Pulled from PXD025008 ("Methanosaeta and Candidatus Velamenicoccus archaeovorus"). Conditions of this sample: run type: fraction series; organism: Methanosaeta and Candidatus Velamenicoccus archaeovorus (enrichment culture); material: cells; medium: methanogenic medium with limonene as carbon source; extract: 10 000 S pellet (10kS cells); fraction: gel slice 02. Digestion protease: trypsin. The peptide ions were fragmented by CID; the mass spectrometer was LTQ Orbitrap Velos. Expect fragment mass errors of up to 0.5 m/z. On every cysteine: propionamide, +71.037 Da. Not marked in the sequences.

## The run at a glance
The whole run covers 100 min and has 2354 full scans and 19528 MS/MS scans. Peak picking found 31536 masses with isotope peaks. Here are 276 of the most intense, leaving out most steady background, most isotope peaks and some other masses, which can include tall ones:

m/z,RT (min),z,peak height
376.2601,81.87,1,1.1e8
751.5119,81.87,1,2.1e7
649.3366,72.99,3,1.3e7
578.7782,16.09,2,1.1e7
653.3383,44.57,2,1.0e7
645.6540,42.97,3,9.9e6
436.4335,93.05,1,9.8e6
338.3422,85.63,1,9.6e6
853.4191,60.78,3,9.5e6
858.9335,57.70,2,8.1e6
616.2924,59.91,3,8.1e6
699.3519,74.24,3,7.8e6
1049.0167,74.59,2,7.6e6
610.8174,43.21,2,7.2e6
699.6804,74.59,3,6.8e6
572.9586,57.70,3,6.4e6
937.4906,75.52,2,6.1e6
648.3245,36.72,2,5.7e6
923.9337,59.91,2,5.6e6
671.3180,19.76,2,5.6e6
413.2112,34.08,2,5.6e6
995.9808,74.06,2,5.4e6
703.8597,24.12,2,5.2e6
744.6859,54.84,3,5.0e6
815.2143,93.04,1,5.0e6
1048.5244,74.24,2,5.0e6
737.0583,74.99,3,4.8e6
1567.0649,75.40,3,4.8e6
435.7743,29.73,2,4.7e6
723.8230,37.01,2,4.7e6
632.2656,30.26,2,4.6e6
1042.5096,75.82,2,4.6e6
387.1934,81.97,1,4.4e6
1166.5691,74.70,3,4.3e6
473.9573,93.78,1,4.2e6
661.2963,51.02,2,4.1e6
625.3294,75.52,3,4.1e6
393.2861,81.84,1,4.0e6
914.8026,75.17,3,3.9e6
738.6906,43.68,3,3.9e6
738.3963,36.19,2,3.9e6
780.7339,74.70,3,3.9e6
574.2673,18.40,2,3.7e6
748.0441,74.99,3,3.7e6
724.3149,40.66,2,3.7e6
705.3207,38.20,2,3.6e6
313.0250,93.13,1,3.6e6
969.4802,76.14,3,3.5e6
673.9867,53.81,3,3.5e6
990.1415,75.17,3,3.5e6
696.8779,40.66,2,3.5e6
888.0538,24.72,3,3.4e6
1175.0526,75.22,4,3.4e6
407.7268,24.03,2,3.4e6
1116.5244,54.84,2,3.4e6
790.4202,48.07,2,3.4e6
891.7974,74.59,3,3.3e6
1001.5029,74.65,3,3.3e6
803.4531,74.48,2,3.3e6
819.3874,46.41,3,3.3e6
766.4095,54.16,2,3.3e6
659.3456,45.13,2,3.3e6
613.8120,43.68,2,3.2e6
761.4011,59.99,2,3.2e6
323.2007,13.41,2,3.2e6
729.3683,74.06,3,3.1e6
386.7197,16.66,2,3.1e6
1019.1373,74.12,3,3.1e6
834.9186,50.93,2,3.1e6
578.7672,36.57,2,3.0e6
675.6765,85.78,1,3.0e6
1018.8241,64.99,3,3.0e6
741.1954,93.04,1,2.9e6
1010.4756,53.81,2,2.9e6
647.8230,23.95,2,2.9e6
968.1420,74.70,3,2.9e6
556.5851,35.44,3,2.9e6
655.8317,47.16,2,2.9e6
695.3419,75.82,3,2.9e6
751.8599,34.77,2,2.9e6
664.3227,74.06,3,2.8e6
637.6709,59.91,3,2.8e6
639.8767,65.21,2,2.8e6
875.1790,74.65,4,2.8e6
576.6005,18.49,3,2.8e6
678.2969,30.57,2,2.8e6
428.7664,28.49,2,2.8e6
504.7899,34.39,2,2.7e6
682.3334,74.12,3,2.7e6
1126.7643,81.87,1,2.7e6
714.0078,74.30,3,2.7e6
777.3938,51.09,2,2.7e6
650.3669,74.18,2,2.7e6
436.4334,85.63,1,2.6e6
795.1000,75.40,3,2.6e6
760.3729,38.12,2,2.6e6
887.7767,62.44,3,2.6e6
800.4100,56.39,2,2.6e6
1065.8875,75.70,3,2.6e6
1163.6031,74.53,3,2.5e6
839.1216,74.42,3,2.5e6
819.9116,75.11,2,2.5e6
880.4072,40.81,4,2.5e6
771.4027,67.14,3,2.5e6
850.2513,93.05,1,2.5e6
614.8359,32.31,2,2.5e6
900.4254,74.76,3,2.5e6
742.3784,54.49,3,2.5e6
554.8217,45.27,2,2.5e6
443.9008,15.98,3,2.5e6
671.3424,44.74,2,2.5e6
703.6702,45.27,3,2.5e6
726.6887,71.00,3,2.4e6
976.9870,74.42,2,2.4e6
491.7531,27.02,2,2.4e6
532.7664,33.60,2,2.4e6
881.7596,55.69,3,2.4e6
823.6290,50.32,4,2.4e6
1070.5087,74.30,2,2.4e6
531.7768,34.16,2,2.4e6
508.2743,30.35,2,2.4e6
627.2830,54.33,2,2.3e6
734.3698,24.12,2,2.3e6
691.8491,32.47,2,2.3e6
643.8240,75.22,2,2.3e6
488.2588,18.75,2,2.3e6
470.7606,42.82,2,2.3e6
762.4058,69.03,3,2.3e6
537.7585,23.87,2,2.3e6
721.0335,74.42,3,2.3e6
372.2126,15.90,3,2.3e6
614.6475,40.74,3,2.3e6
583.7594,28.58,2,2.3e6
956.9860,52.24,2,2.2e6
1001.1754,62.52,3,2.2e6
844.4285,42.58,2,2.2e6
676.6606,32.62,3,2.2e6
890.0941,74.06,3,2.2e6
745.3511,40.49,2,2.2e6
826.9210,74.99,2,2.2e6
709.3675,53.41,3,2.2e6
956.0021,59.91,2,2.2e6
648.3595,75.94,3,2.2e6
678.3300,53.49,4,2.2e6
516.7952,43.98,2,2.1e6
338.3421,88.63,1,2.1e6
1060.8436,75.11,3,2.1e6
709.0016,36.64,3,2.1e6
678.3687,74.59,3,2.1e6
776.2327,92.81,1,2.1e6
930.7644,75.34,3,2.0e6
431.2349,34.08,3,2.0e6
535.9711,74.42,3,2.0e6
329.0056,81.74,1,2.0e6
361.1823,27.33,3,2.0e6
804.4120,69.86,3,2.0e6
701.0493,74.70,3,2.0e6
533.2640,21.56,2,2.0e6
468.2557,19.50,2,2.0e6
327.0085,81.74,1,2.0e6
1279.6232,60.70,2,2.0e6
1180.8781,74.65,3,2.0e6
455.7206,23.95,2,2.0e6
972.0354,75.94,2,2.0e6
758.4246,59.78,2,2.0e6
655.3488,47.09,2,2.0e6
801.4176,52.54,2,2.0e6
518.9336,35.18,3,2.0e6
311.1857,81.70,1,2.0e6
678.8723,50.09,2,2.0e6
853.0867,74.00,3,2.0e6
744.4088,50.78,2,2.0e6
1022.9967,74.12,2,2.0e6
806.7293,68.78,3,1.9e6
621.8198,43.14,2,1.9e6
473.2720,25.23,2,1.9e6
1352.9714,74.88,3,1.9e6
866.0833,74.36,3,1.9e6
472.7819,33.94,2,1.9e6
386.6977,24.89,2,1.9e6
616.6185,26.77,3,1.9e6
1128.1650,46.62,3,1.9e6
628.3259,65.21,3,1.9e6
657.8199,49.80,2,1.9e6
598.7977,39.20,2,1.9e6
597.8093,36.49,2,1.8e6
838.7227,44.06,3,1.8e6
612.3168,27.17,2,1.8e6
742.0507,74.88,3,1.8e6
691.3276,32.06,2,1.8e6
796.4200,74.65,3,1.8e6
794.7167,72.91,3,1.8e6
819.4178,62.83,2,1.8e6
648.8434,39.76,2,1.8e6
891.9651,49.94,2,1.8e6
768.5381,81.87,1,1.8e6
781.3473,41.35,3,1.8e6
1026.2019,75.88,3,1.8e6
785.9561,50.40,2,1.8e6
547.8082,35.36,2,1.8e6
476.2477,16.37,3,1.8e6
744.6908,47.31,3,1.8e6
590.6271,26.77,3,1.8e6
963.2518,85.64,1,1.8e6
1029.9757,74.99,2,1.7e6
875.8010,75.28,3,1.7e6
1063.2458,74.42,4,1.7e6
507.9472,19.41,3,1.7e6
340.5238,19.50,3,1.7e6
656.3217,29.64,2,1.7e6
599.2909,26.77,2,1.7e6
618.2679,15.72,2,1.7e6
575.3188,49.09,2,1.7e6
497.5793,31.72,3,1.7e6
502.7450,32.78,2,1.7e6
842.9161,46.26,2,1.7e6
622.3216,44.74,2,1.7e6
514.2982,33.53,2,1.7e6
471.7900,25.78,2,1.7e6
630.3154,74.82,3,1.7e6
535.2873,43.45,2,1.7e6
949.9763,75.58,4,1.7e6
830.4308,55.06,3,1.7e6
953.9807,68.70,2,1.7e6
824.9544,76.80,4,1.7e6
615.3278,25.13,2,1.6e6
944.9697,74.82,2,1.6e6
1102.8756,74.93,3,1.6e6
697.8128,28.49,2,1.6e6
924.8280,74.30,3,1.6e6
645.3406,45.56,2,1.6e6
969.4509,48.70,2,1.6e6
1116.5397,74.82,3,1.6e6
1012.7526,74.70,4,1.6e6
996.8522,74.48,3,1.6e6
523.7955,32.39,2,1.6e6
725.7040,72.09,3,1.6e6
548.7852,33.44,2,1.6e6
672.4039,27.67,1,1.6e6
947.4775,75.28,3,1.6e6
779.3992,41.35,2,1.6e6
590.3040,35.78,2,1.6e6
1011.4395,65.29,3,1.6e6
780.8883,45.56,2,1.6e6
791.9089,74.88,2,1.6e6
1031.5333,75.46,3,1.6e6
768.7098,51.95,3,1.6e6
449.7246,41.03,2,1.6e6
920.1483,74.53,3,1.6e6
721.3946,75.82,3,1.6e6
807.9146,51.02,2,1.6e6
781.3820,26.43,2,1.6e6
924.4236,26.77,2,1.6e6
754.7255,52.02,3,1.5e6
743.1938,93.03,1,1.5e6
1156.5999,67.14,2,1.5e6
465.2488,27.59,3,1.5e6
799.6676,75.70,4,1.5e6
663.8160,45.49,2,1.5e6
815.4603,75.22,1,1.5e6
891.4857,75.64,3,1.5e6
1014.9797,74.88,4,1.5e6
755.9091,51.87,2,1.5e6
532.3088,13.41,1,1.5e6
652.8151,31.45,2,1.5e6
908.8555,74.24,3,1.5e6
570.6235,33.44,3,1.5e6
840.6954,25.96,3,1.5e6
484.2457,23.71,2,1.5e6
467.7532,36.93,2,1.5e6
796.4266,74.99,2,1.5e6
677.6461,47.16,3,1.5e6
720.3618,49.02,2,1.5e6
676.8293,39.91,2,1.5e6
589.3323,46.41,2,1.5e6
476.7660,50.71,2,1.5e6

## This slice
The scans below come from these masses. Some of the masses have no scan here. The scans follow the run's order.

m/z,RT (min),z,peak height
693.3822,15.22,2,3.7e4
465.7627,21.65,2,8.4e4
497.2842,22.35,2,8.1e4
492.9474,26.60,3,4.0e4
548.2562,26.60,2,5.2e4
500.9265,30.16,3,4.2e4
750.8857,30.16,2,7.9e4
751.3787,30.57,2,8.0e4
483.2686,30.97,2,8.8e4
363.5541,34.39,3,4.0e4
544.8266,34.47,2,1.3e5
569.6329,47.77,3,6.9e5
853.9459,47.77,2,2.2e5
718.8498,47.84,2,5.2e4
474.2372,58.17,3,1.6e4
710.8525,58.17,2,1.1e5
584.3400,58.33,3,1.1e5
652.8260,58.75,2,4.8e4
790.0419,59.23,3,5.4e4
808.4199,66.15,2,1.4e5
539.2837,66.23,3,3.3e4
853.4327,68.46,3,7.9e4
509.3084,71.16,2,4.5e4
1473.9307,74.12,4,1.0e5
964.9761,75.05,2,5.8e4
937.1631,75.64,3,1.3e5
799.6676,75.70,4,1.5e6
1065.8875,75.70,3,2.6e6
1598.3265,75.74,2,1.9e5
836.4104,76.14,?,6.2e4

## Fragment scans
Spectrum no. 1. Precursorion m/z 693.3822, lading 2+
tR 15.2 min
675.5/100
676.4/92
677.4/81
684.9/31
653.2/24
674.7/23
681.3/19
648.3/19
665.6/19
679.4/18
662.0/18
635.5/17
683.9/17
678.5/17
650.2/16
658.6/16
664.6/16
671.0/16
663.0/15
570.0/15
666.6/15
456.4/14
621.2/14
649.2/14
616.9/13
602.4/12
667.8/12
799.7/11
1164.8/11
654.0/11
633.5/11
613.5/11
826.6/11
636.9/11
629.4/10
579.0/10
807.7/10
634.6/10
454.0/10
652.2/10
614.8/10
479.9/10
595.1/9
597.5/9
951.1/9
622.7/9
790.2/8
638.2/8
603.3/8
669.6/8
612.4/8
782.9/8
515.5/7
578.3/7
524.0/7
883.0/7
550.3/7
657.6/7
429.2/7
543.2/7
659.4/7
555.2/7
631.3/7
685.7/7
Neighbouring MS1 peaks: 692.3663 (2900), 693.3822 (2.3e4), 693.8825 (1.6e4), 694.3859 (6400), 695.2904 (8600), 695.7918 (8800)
Fragment matches: nothing assigned
Best match: not identified

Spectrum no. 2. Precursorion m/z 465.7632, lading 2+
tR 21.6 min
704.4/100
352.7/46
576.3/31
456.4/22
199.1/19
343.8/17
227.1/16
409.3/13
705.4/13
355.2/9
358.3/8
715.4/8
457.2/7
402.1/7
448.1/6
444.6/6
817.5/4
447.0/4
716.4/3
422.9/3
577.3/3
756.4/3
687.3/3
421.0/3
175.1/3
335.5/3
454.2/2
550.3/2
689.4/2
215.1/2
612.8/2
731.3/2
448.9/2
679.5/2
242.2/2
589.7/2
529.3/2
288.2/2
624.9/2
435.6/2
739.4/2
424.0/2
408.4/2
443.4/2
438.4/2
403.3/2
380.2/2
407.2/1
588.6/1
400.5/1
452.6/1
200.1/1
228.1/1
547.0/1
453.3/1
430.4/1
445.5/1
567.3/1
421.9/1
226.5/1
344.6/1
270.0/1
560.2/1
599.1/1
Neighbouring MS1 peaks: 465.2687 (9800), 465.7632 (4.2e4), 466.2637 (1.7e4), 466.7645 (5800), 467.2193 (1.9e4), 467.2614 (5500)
Fragment matches: [(175.1, "y1 +R"), (402.1, "y3 +NI"), (576.3, "y4 +C"), (704.4, "y5 +Q"), (352.7, "y5++"), (817.5, "y6 +I"), (409.3, "y6++"), (227.1, "b2 +II"), (355.2, "b3 +Q"), (756.4, "b6 +CNI"), (687.3, "y5-NH3"), (199.1, "a2"), (403.3, "y3 iso1"), (577.3, "y4 iso1"), (705.4, "y5 iso1")]
Best match: IIQCNIR (0.99)

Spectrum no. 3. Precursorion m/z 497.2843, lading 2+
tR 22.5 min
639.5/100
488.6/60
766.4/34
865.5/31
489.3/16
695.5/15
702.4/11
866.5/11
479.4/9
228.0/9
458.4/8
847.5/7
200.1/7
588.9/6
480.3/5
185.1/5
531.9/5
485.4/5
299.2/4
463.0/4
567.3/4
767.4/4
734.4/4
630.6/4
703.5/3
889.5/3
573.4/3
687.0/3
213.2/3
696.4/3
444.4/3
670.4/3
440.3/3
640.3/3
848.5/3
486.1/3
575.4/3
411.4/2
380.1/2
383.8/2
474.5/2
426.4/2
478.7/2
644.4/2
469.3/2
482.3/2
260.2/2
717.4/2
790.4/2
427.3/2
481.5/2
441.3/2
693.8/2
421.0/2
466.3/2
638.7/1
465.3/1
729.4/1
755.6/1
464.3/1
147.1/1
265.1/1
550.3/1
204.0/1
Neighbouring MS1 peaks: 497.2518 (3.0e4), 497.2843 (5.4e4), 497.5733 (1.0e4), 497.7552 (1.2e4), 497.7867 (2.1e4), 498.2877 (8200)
Fragment matches: [(444.4, "y4"), (573.4, "y5 +E"), (702.4, "y6 +E"), (865.5, "y7 +Y"), (734.4, "b6"), (488.6, "p-H2O++"), (489.3, "p-NH3++"), (703.5, "y6 iso1"), (866.5, "y7 iso1")]
Best match: KYEEAILK (0.98)

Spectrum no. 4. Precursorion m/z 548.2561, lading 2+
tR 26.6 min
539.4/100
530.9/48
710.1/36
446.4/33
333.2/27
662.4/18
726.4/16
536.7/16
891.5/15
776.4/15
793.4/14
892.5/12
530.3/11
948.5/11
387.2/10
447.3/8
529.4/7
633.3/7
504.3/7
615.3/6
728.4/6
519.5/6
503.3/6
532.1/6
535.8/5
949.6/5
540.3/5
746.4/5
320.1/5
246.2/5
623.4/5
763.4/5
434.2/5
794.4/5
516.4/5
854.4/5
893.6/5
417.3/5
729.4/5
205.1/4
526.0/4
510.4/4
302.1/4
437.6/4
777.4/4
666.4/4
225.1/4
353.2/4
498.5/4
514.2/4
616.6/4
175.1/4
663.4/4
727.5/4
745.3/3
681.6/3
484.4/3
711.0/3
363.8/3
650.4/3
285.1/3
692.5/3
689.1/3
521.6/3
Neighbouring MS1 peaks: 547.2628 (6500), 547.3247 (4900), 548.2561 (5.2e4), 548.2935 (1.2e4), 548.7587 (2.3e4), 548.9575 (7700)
Fragment matches: [(175.1, "y1 +R"), (246.2, "y2 +A"), (333.2, "y3 +S"), (662.4, "y6 +DTL"), (776.4, "y7 +N"), (891.5, "y8 +D"), (948.5, "y9 +G"), (205.1, "b2 +FG"), (320.1, "b3 +D"), (434.2, "b4 +N"), (650.4, "b6 +DT"), (763.4, "b7 +L"), (529.4, "y5-H2O"), (530.3, "y5-NH3"), (302.1, "b3-H2O"), (417.3, "b4-NH3"), (633.3, "b6-NH3"), (745.3, "b7-H2O"), (746.4, "b7-NH3"), (446.4, "y4 or y8++"), (539.4, "p-H2O++"), (663.4, "y6 iso1"), (777.4, "y7 iso1"), (949.6, "y9 iso1")]
Best match: FGDNDTLSAR (0.99)

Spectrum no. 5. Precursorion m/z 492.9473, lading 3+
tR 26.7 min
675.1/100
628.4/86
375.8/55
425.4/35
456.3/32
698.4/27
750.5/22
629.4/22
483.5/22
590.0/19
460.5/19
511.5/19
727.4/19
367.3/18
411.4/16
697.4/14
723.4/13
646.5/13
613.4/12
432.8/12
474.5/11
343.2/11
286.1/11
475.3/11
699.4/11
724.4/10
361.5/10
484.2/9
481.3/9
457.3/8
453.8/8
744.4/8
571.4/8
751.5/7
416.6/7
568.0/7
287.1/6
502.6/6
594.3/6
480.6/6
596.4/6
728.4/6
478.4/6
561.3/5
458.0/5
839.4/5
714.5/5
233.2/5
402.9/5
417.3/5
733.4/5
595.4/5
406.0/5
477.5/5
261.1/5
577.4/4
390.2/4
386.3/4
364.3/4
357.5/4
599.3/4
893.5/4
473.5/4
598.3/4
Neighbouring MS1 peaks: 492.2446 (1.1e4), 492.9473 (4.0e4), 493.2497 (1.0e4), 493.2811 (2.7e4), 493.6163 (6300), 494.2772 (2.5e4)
Fragment matches: [(343.2, "y3 +PAR"), (456.3, "y4 +L"), (571.4, "y5 +D"), (628.4, "y6 +G"), (727.4, "y7 +V"), (364.3, "y7++"), (432.8, "y8++ +H"), (590.0, "y11++ +SVQ"), (646.5, "y12++ +I"), (675.1, "y13++ +G"), (386.3, "b4"), (613.4, "b6 +VQ"), (750.5, "b7 +H"), (375.8, "b7++"), (425.4, "b8++ +V"), (453.8, "b9++ +G"), (511.5, "b10++ +D"), (568.0, "b11++ +L"), (411.4, "b12+++ +P"), (596.4, "b6-NH3"), (733.4, "b7-NH3"), (457.3, "y4 iso1"), (629.4, "y6 iso1"), (728.4, "y7 iso1"), (751.5, "b7 iso1")]
Best match: KGISVQHVGDLPAR (0.99)

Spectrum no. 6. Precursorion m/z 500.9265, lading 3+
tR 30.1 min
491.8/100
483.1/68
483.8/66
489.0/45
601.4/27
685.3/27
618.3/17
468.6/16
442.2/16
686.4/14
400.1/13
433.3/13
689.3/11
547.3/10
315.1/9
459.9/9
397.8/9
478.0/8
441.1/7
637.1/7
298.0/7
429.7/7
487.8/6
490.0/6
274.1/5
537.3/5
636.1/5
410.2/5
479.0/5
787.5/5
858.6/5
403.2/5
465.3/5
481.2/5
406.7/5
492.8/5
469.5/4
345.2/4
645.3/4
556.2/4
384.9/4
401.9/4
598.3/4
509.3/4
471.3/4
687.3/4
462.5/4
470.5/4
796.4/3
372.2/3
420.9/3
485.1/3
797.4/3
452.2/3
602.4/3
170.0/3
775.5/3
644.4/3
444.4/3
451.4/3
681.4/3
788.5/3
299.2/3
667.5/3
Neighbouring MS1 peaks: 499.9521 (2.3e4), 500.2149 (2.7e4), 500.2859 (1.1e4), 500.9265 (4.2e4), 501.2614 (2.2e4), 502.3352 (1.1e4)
Fragment matches: [(433.3, "y4"), (547.3, "y5 +N"), (618.3, "y6 +A"), (689.3, "y7 +A"), (401.9, "y8++ +I"), (487.8, "y10++ +AT"), (601.4, "y12++ +QV"), (598.3, "b6"), (442.2, "b9++ +TIA"), (410.2, "b4-H2O"), (509.3, "b5-H2O"), (397.8, "b8-H2O++")]
Best match: EVAQVATIAANGDNK (0.99)

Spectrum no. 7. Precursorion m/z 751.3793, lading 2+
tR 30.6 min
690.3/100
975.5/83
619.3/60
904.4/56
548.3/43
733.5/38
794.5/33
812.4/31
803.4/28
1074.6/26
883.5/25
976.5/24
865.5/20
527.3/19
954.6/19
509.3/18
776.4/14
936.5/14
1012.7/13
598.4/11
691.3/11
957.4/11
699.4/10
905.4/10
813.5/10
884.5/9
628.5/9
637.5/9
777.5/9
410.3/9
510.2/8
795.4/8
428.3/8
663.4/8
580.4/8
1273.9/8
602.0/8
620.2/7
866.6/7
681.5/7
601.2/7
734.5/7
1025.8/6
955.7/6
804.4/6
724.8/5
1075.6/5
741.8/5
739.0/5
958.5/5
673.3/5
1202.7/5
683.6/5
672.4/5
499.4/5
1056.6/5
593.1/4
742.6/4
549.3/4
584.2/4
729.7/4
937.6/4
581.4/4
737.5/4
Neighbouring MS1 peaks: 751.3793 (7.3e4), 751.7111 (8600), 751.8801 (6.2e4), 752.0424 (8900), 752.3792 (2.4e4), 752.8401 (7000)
Fragment matches: [(548.3, "y5"), (619.3, "y6 +A"), (690.3, "y7 +A"), (803.4, "y8 +I"), (904.4, "y9 +T"), (975.5, "y10 +A"), (1074.6, "y11 +V"), (1202.7, "y12 +Q"), (637.5, "y13++ +A"), (428.3, "b4"), (527.3, "b5 +V"), (598.4, "b6 +A"), (699.4, "b7 +T"), (812.4, "b8 +I"), (883.5, "b9 +A"), (954.6, "b10 +A"), (601.2, "y6-H2O"), (672.4, "y7-H2O"), (673.3, "y7-NH3"), (957.4, "y10-H2O"), (1056.6, "y11-H2O"), (628.5, "y13-H2O++"), (410.3, "b4-H2O"), (509.3, "b5-H2O"), (580.4, "b6-H2O"), (681.5, "b7-H2O"), (794.5, "b8-H2O"), (865.5, "b9-H2O"), (936.5, "b10-H2O"), (499.4, "a5"), (549.3, "y5 iso1"), (620.2, "y6 iso1"), (691.3, "y7 iso1"), (804.4, "y8 iso1"), (813.5, "b8 iso1"), (884.5, "b9 iso1"), (905.4, "y9 iso1"), (955.7, "b10 iso1"), (976.5, "y10 iso1"), (1075.6, "y11 iso1")]
Best match: EVAQVATIAAN[Deamidated]GDNK (0.65) or EVAQVATIAANGDN[Deamidated]K (0.30)
These differ only in where the modification sits.

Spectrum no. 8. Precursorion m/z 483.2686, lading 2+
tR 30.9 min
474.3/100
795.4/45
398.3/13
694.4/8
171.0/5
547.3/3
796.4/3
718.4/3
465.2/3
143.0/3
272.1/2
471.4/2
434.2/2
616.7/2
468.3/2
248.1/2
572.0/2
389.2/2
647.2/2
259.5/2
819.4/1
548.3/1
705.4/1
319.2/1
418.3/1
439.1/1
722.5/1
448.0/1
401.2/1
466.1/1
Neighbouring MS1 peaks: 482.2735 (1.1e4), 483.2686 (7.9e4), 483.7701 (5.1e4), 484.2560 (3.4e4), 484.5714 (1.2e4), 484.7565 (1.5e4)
Fragment matches: nothing assigned
Best match: unknown

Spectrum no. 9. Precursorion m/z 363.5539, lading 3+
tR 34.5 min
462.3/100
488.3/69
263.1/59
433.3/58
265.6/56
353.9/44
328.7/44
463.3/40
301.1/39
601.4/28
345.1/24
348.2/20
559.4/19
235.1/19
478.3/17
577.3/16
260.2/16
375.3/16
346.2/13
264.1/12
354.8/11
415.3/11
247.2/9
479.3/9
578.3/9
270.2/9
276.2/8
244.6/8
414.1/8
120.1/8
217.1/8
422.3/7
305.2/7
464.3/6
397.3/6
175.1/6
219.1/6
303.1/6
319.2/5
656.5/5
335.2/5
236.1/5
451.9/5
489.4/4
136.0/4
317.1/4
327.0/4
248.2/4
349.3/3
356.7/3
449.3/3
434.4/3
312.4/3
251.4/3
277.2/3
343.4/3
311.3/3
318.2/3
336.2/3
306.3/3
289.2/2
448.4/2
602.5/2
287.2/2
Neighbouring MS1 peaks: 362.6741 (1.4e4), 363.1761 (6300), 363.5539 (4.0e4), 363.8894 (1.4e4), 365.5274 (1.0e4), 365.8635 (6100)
Fragment matches: [(260.2, "y2 +IK"), (375.3, "y3 +D"), (488.3, "y4 +I"), (244.6, "y4++"), (559.4, "y5 +A"), (656.5, "y6 +P"), (328.7, "y6++"), (270.2, "b2 +RI"), (433.3, "b3 +Y"), (265.6, "b4++ +P"), (601.4, "b5 +A"), (301.1, "b5++"), (415.3, "b7++ or b3-H2O"), (136.0, "Y immonium"), (434.4, "b3 iso1"), (489.4, "y4 iso1"), (602.5, "b5 iso1")]
Best match: RIYPAIDIK (0.99)

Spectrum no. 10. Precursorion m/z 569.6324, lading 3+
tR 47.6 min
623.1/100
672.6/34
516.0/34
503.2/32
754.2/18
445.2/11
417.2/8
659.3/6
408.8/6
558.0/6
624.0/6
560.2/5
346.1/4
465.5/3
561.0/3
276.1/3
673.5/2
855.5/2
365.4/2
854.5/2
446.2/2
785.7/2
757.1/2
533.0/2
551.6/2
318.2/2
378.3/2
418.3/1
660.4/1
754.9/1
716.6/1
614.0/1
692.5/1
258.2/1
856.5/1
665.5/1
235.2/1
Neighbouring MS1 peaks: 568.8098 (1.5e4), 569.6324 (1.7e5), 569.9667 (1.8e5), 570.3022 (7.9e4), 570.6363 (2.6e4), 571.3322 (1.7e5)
Fragment matches: [(276.1, "y2 +EK"), (365.4, "y6++"), (408.8, "y7++ +S"), (465.5, "y8++ +L"), (516.0, "y9++ +T"), (623.1, "y11++ +DV"), (672.6, "y12++ +V"), (754.2, "y13++ +Y"), (503.2, "y13+++"), (346.1, "b3-H2O"), (445.2, "b4-H2O"), (560.2, "b5-H2O")]
Best match: EAYVDVTLSPLKDEK (0.99)

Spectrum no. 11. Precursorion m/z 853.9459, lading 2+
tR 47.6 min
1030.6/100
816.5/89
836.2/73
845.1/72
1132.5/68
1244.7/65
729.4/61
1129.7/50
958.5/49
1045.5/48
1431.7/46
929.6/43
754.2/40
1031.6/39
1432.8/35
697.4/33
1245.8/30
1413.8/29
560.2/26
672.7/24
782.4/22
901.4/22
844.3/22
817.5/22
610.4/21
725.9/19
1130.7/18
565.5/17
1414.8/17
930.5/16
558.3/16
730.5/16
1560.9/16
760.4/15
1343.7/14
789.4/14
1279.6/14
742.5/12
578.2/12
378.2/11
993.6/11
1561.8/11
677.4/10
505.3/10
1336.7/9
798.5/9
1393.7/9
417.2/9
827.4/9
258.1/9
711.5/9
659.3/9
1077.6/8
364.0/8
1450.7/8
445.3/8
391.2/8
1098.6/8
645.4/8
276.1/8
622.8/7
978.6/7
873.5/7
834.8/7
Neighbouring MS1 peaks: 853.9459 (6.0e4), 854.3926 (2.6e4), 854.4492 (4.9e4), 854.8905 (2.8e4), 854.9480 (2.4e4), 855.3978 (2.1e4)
The same neutral mass as scan 10, at another charge and at about the same time. Recurring here: that scan's y2, y11++, y12++ and y13++.
Fragment matches: [(276.1, "y2 +EK"), (391.2, "y3 +D"), (729.4, "y6 +PLK"), (816.5, "y7 +S"), (929.6, "y8 +L"), (1030.6, "y9 +T"), (1129.7, "y10 +V"), (565.5, "y10++"), (1244.7, "y11 +D"), (622.8, "y11++"), (1343.7, "y12 +V"), (672.7, "y12++"), (754.2, "y13++ +Y"), (789.4, "y14++ +A"), (578.2, "b5"), (677.4, "b6 +V"), (978.6, "b9 +TLS"), (1431.7, "b13"), (258.1, "y2-H2O"), (711.5, "y6-H2O"), (798.5, "y7-H2O"), (445.3, "b4-H2O"), (560.2, "b5-H2O"), (659.3, "b6-H2O"), (760.4, "b7-H2O"), (873.5, "b8-H2O"), (1413.8, "b13-H2O"), (1560.9, "b14 or y14-NH3"), (845.1, "p-H2O++"), (730.5, "y6 iso1"), (817.5, "y7 iso1"), (930.5, "y8 iso1"), (1031.6, "y9 iso1"), (1130.7, "y10 iso1"), (1245.8, "y11 iso1"), (1432.8, "b13 iso1")]
Best match: EAYVDVTLSPLKDEK (0.99)

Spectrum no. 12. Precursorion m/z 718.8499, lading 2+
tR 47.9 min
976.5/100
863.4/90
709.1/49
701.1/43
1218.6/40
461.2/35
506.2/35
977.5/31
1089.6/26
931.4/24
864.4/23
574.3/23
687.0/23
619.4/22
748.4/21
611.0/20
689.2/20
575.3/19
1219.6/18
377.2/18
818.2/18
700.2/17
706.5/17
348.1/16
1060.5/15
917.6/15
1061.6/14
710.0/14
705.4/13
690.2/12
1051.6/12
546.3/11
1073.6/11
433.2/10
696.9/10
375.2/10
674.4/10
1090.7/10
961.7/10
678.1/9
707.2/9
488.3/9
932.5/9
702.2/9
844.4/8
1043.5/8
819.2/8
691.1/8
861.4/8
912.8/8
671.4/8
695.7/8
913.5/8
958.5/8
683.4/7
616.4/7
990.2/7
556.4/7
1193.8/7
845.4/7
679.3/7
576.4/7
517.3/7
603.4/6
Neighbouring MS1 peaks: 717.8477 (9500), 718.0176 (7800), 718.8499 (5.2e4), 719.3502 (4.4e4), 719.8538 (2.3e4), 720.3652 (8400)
Fragment matches: [(377.2, "y3 +TTR"), (506.2, "y4 +E"), (619.4, "y5 +I"), (748.4, "y6 +E"), (863.4, "y7 +D"), (976.5, "y8 +I"), (1089.6, "y9 +I"), (1218.6, "y10 +E"), (683.4, "y11++ +M[Oxidation]"), (348.1, "b3 +AM[Oxidation]E"), (461.2, "b4 +I"), (574.3, "b5 +I"), (689.2, "b6 +D"), (931.4, "b8 +EI"), (1060.5, "b9 +E"), (958.5, "y8-H2O"), (556.4, "b5-H2O"), (671.4, "b6-H2O"), (913.5, "b8-H2O"), (433.2, "a4"), (546.3, "a5"), (864.4, "y7 iso1"), (932.5, "b8 iso1"), (977.5, "y8 iso1"), (1090.7, "y9 iso1"), (1219.6, "y10 iso1")]
Best match: AM[Oxidation]EIIDEIETTR (0.99)

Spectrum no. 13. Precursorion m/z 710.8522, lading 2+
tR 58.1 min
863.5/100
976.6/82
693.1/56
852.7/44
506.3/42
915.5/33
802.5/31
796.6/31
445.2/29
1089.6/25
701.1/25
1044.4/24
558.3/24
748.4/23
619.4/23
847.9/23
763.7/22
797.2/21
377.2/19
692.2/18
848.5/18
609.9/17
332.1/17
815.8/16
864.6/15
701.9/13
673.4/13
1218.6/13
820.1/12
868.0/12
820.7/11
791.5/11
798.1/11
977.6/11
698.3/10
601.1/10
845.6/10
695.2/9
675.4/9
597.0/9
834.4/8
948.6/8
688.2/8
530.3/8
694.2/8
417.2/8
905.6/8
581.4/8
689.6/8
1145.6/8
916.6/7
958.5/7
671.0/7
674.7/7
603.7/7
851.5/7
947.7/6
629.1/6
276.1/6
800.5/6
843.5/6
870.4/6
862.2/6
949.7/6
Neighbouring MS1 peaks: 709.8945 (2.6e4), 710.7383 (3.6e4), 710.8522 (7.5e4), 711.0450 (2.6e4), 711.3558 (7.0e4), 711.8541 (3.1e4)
Compared with scan 12, this peptide measures about 16.00 Da lighter. Recurring here: that scan's y3, y4, y5, y6, y7, y8, y9 and y10. Moved by the same mass: scan 12's b3 to 332.1, b4 to 445.2, b5 to 558.3, b6 to 673.4, b8 to 915.5.
Fragment matches: [(276.1, "y2 +TR"), (377.2, "y3 +T"), (506.3, "y4 +E"), (619.4, "y5 +I"), (748.4, "y6 +E"), (863.5, "y7 +D"), (976.6, "y8 +I"), (1089.6, "y9 +I"), (1218.6, "y10 +E"), (609.9, "y10++"), (675.4, "y11++ +M"), (332.1, "b3 +AME"), (445.2, "b4 +I"), (558.3, "b5 +I"), (673.4, "b6 +D"), (802.5, "b7 +E"), (915.5, "b8 +I"), (1044.4, "b9 +E"), (1145.6, "b10 +T"), (958.5, "y8-H2O"), (417.2, "a4"), (530.3, "a5"), (864.6, "y7 iso1"), (916.6, "b8 iso1"), (977.6, "y8 iso1")]
Best match: AMEIIDEIETTR (0.99)

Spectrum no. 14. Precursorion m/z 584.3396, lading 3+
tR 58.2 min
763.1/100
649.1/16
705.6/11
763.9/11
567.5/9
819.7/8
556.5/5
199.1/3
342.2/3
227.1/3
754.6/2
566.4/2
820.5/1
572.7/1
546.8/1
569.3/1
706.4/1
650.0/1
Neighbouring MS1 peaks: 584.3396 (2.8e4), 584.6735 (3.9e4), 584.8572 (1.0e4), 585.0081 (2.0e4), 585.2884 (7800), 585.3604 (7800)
Fragment matches: [(556.5, "y9++"), (649.1, "y11++ +NA"), (705.6, "y12++ +L"), (763.1, "y13++ +D"), (819.7, "y14++ +L"), (227.1, "b2 +LL"), (342.2, "b3 +D"), (569.3, "b5 +LN"), (199.1, "a2")]
Best match: LLDLNAPEIIIRNEK (0.90)

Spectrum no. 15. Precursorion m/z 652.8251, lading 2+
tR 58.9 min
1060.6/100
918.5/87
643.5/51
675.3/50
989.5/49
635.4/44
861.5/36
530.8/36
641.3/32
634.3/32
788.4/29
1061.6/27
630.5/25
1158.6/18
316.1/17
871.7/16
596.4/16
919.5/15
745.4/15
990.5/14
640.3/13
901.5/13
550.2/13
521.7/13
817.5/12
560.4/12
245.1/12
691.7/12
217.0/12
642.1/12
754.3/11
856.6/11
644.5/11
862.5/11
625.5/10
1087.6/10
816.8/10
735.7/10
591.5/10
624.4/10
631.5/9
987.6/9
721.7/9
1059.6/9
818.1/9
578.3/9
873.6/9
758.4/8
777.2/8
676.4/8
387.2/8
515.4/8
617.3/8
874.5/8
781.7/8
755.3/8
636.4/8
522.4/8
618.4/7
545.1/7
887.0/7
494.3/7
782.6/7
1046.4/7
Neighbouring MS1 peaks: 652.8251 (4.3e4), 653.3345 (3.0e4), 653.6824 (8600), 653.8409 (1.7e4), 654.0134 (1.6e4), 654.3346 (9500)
Fragment matches: [(560.4, "y4"), (675.3, "y5 +D"), (861.5, "y6 +W"), (918.5, "y7 +G"), (989.5, "y8 +A"), (1060.6, "y9 +A"), (530.8, "y9++"), (596.4, "y10++ +M"), (245.1, "b2 +LM"), (316.1, "b3 +A"), (387.2, "b4 +A"), (630.5, "b6 +GW"), (745.4, "b7 +D"), (1059.6, "b9 +QW"), (1158.6, "b10 +V"), (643.5, "p-H2O++"), (631.5, "b6 iso1"), (676.4, "y5 iso1"), (862.5, "y6 iso1"), (919.5, "y7 iso1"), (990.5, "y8 iso1"), (1061.6, "y9 iso1")]
Best match: LMAAGWDQWVK (0.99)

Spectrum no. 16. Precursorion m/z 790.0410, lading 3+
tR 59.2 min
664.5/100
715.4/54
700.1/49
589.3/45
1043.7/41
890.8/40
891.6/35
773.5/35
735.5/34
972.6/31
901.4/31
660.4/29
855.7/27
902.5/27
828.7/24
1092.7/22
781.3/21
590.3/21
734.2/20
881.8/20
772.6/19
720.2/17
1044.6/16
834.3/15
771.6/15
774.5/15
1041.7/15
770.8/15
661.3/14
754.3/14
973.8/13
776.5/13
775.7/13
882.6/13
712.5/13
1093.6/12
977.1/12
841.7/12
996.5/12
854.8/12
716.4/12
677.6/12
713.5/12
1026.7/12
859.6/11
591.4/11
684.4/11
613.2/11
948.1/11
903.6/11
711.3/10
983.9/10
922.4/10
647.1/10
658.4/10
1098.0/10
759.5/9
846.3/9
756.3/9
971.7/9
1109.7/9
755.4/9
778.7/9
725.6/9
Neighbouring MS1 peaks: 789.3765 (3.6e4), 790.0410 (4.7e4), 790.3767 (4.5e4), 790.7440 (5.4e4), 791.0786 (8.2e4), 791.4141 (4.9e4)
Fragment matches: [(589.3, "y5"), (660.4, "y6 +A"), (773.5, "y7 +I"), (754.3, "b7"), (677.6, "b14++"), (890.8, "b18++"), (590.3, "y5 iso1"), (661.3, "y6 iso1"), (755.4, "b7 iso1"), (774.5, "y7 iso1")]
Best match: MAHEDGIGVGDVGDIEIAGEDIR (0.90)

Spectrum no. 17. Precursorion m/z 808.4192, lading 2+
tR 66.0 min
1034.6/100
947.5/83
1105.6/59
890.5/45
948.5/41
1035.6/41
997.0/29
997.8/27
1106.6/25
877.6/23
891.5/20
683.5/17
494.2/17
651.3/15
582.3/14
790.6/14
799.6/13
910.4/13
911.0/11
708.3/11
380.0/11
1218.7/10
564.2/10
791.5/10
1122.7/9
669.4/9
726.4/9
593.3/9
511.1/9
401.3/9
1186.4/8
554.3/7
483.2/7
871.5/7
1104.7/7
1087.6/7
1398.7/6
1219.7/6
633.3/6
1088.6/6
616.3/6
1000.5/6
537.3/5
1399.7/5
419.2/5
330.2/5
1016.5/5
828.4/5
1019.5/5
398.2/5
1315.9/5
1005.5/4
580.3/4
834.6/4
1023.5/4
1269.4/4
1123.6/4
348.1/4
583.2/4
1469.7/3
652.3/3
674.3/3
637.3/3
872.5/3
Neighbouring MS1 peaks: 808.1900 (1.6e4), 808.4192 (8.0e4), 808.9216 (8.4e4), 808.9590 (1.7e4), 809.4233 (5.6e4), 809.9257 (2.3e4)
Fragment matches: [(494.2, "y4"), (593.3, "y5 +V"), (890.5, "y8 +PSL"), (947.5, "y9 +G"), (1034.6, "y10 +S"), (1105.6, "y11 +A"), (1218.7, "y12 +L"), (683.5, "y13++ +F"), (398.2, "b3 +YSF"), (511.1, "b4 +L"), (582.3, "b5 +A"), (669.4, "b6 +S"), (726.4, "b7 +G"), (910.4, "b9 +PS"), (1023.5, "b10 +L"), (1122.7, "b11 +V"), (1398.7, "b13 +FE"), (1469.7, "b14 +A"), (330.2, "y3-NH3"), (1016.5, "y10-H2O"), (1087.6, "y11-H2O"), (380.0, "b3-H2O"), (564.2, "b5-H2O"), (651.3, "b6-H2O"), (708.3, "b7-H2O"), (1005.5, "b10-H2O"), (1104.7, "b11-H2O"), (483.2, "a4"), (554.3, "a5"), (799.6, "p-H2O++"), (583.2, "b5 iso1"), (891.5, "y8 iso1"), (948.5, "y9 iso1"), (1035.6, "y10 iso1"), (1106.6, "y11 iso1"), (1123.6, "b11 iso1"), (1219.7, "y12 iso1"), (1399.7, "b13 iso1")]
Best match: YSFLASGPSLVFEAK (0.99)

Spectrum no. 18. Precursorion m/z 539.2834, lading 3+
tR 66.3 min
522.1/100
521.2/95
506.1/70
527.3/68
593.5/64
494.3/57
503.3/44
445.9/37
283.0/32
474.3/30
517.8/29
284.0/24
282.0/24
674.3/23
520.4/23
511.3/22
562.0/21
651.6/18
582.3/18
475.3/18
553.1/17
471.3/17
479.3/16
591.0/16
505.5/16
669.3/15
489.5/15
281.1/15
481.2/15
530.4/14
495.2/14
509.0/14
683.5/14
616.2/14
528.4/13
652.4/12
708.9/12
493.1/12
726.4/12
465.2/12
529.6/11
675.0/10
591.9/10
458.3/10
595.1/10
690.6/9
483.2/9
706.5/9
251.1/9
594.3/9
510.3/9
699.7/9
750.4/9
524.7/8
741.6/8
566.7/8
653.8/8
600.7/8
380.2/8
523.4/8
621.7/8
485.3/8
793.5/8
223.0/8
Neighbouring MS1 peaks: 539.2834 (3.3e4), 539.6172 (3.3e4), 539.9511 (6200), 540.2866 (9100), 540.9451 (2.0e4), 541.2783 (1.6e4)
Same neutral mass as scan 17, at another charge and at about the same time. Recurring here: scan 17's b4, b5, b6, y4, y5 and y13++.
Fragment matches: [(494.3, "y4"), (593.5, "y5 +V"), (706.5, "y6 +L"), (793.5, "y7 +S"), (445.9, "y8++ +P"), (474.3, "y9++ +G"), (517.8, "y10++ +S"), (683.5, "y13++ +FLA"), (251.1, "b2 +YS"), (511.3, "b4 +FL"), (582.3, "b5 +A"), (669.3, "b6 +S"), (562.0, "b11++"), (380.2, "b3-H2O"), (503.3, "b10-H2O++"), (223.0, "a2"), (495.2, "y4 iso1"), (594.3, "y5 iso1")]
Best match: YSFLASGPSLVFEAK (0.99)

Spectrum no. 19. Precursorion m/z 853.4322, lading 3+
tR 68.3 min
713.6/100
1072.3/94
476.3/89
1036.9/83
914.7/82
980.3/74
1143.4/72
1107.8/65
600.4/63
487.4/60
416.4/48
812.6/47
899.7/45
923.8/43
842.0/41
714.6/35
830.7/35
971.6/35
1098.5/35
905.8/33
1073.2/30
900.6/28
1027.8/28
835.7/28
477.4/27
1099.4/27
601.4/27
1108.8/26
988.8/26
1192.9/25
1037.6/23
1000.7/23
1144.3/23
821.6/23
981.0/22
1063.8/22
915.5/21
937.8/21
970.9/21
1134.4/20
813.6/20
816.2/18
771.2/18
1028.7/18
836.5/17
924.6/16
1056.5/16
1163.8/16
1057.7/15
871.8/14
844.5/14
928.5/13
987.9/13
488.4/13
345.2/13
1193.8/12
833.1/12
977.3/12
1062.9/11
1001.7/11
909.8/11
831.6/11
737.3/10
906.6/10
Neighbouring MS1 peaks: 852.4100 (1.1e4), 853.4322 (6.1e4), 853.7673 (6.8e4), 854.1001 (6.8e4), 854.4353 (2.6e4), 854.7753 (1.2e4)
Fragment matches: [(345.2, "y3 +AVR"), (416.4, "y4 +A"), (487.4, "y5 +A"), (600.4, "y6 +L"), (713.6, "y7 +I"), (812.6, "y8 +V"), (899.7, "y9 +S"), (1000.7, "y10 +T"), (1163.8, "y11 +Y"), (816.2, "y15++"), (937.8, "y17++ +DQ"), (1056.5, "b9"), (830.7, "b14++"), (923.8, "b16++ +SV"), (980.3, "b17++ +I"), (1036.9, "b18++ +L"), (1072.3, "b19++ +A"), (1107.8, "b20++ +A"), (1143.4, "b21++ +A"), (1192.9, "b22++ +V"), (821.6, "b14-H2O++"), (928.5, "b8 or y17-H2O++"), (1098.5, "y20++ or b20-H2O++"), (488.4, "y5 iso1"), (601.4, "y6 iso1"), (714.6, "y7 iso1"), (813.6, "y8 iso1"), (900.6, "y9 iso1"), (1001.7, "y10 iso1")]
Best match: SEM[Oxidation]GYTDQKPLEYTSVILAAAVR (0.99)

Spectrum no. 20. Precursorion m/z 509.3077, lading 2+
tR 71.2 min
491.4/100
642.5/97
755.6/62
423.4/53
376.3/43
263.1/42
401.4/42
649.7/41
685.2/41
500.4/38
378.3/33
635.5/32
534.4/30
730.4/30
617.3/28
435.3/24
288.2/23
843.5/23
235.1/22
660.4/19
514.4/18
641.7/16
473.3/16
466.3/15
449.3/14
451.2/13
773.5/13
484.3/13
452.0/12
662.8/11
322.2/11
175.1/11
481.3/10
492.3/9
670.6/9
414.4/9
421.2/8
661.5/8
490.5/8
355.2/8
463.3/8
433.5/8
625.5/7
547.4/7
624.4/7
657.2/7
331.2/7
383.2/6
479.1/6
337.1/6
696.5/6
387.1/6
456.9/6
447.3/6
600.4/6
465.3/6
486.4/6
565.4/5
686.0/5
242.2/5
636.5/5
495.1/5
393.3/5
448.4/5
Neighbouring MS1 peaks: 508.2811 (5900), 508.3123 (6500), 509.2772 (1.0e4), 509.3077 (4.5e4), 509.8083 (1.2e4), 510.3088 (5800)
Fragment matches: [(175.1, "y1 +R"), (288.2, "y2 +L"), (401.4, "y3 +I"), (514.4, "y4 +I"), (642.5, "y5 +Q"), (755.6, "y6 +I"), (378.3, "y6++"), (263.1, "b2 +DF"), (376.3, "b3 +I"), (617.3, "b5 +QI"), (730.4, "b6 +I"), (843.5, "b7 +L"), (383.2, "y3-H2O"), (624.4, "y5-H2O"), (625.5, "y5-NH3"), (486.4, "b4-H2O"), (600.4, "b5-NH3"), (235.1, "a2"), (500.4, "p-H2O++")]
Best match: DFIQIILR (0.99)

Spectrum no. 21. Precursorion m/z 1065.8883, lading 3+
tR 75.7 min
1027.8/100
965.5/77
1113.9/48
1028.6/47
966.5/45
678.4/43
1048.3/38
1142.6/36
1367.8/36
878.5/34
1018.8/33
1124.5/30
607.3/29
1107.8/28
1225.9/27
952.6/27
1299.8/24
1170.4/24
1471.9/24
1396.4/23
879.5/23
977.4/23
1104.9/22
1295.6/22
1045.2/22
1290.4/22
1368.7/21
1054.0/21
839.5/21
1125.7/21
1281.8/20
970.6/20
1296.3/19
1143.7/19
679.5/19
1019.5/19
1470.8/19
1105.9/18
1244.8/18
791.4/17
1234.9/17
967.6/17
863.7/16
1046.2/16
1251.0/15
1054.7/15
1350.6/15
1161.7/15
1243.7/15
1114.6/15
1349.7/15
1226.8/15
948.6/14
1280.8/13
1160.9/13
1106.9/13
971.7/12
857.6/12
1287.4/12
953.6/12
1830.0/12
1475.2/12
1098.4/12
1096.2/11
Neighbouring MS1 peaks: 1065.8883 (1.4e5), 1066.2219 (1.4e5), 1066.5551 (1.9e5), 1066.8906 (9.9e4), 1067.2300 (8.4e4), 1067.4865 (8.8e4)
Fragment matches: [(607.3, "y6"), (678.4, "y7 +A"), (791.4, "y8 +I"), (878.5, "y9 +S"), (965.5, "y10 +S"), (1280.8, "y13 +DTV"), (1367.8, "y14 +S"), (863.7, "y18++"), (977.4, "y20++ +QV"), (1027.8, "y21++ +T"), (1113.9, "y23++ +TA"), (1170.4, "y24++ +I"), (1234.9, "y25++ +E"), (857.6, "b8"), (970.6, "b9 +I"), (1142.6, "b11 +TA"), (1243.7, "b12 +T"), (1470.8, "b14 +QV"), (1349.7, "y14-H2O"), (1350.6, "y14-NH3"), (1018.8, "y21-H2O++"), (839.5, "b8-H2O"), (952.6, "b9-H2O"), (679.5, "y7 iso1"), (879.5, "y9 iso1"), (953.6, "b9-H2O iso1"), (966.5, "y10 iso1"), (971.7, "b9 iso1"), (1143.7, "b11 iso1"), (1368.7, "y14 iso1")]
Best match: ITVATLEEITATQVTSGISDTVSSIANSSATK (0.90)

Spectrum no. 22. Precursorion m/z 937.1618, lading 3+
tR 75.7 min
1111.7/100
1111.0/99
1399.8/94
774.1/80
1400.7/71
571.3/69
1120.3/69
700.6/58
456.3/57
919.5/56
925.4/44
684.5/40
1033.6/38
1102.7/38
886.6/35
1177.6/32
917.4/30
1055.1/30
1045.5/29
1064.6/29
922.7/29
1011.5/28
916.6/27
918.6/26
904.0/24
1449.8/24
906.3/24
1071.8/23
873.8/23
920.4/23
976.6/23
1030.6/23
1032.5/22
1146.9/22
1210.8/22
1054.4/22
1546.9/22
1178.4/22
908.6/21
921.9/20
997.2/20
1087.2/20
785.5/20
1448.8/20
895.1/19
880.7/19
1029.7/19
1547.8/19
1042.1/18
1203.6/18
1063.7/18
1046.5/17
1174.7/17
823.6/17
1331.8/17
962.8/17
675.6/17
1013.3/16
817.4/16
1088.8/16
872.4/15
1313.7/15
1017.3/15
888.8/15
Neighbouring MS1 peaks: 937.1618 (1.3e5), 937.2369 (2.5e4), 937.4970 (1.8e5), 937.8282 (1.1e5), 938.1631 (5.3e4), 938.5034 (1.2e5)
Fragment matches: [(456.3, "y4"), (571.3, "y5 +D"), (684.5, "y6 +L"), (785.5, "y7 +T"), (886.6, "y8 +T"), (1033.6, "y9 +F"), (1203.6, "y11 +GL"), (917.4, "y18++"), (1032.5, "y20++ +TQ"), (1088.8, "y21++ +L"), (976.6, "b9"), (675.6, "b13++"), (1448.8, "b14 +V"), (888.8, "b18++"), (962.8, "b19++ +F"), (1013.3, "b20++ +T"), (1120.3, "b22++ +TL"), (1177.6, "b23++ +D"), (908.6, "y18-H2O++"), (1045.5, "b10-H2O"), (823.6, "b17-H2O++"), (1063.7, "b21++ or b10"), (1046.5, "b10-H2O iso1")]
Best match: STLFNALTQSGQTVSAGLFTTLDPLAR (0.99)

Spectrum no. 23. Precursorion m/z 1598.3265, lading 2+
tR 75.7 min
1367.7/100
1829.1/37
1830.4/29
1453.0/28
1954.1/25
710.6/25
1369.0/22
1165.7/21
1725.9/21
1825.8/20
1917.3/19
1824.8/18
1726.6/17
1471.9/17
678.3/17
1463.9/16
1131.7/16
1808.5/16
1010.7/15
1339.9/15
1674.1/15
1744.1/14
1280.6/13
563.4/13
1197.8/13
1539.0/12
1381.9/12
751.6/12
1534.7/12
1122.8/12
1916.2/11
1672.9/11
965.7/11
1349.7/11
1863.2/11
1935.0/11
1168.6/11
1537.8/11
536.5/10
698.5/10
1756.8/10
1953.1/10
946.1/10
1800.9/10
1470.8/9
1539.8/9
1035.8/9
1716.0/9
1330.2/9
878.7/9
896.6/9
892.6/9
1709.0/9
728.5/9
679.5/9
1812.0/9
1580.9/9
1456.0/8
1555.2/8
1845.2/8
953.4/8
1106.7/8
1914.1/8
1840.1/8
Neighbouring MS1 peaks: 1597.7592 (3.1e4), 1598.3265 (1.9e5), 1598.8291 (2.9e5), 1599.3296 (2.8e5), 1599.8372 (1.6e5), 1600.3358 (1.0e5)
Same neutral mass as scan 21, in a different charge state and at about the same time. Shared peaks include that scan's b14, y7, y13 and y14.
Fragment matches: [(678.3, "y7"), (1165.7, "y12"), (1280.6, "y13 +D"), (1367.7, "y14 +S"), (1537.8, "y16 +GI"), (1725.9, "y18 +TS"), (1824.8, "y19 +V"), (728.5, "b7"), (1470.8, "b14"), (1716.0, "b17 +TSG"), (1829.1, "b18 +I"), (1349.7, "y14-H2O"), (1935.0, "y20-H2O"), (1812.0, "b18-NH3"), (679.5, "y7 iso1"), (1539.0, "y16 iso1"), (1825.8, "y19 iso1")]
Best match: ITVATLEEITATQVTSGISDTVSSIANSSATK (0.90)

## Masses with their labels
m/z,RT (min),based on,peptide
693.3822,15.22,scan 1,unknown
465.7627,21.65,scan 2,IIQCNIR
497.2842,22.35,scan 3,KYEEAILK
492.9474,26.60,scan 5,KGISVQHVGDLPAR
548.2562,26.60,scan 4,FGDNDTLSAR
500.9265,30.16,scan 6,EVAQVATIAANGDNK
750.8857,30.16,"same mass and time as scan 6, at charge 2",EVAQVATIAANGDNK
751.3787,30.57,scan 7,EVAQVATIAAN[Deamidated]GDNK (site uncertain)
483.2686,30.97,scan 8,unknown
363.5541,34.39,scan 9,RIYPAIDIK
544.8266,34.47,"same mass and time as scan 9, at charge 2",RIYPAIDIK
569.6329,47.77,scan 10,EAYVDVTLSPLKDEK
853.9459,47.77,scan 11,EAYVDVTLSPLKDEK
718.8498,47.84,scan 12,AM[Oxidation]EIIDEIETTR
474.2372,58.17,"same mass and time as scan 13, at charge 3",AMEIIDEIETTR
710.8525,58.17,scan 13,AMEIIDEIETTR
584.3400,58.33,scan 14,LLDLNAPEIIIRNEK
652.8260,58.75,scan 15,LMAAGWDQWVK
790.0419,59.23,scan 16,MAHEDGIGVGDVGDIEIAGEDIR
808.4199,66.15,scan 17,YSFLASGPSLVFEAK
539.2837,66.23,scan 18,YSFLASGPSLVFEAK
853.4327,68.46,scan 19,SEM[Oxidation]GYTDQKPLEYTSVILAAAVR
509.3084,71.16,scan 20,DFIQIILR
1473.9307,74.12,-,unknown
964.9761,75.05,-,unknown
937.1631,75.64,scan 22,STLFNALTQSGQTVSAGLFTTLDPLAR
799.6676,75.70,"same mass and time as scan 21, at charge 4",ITVATLEEITATQVTSGISDTVSSIANSSATK
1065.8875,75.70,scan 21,ITVATLEEITATQVTSGISDTVSSIANSSATK
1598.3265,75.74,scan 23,ITVATLEEITATQVTSGISDTVSSIANSSATK
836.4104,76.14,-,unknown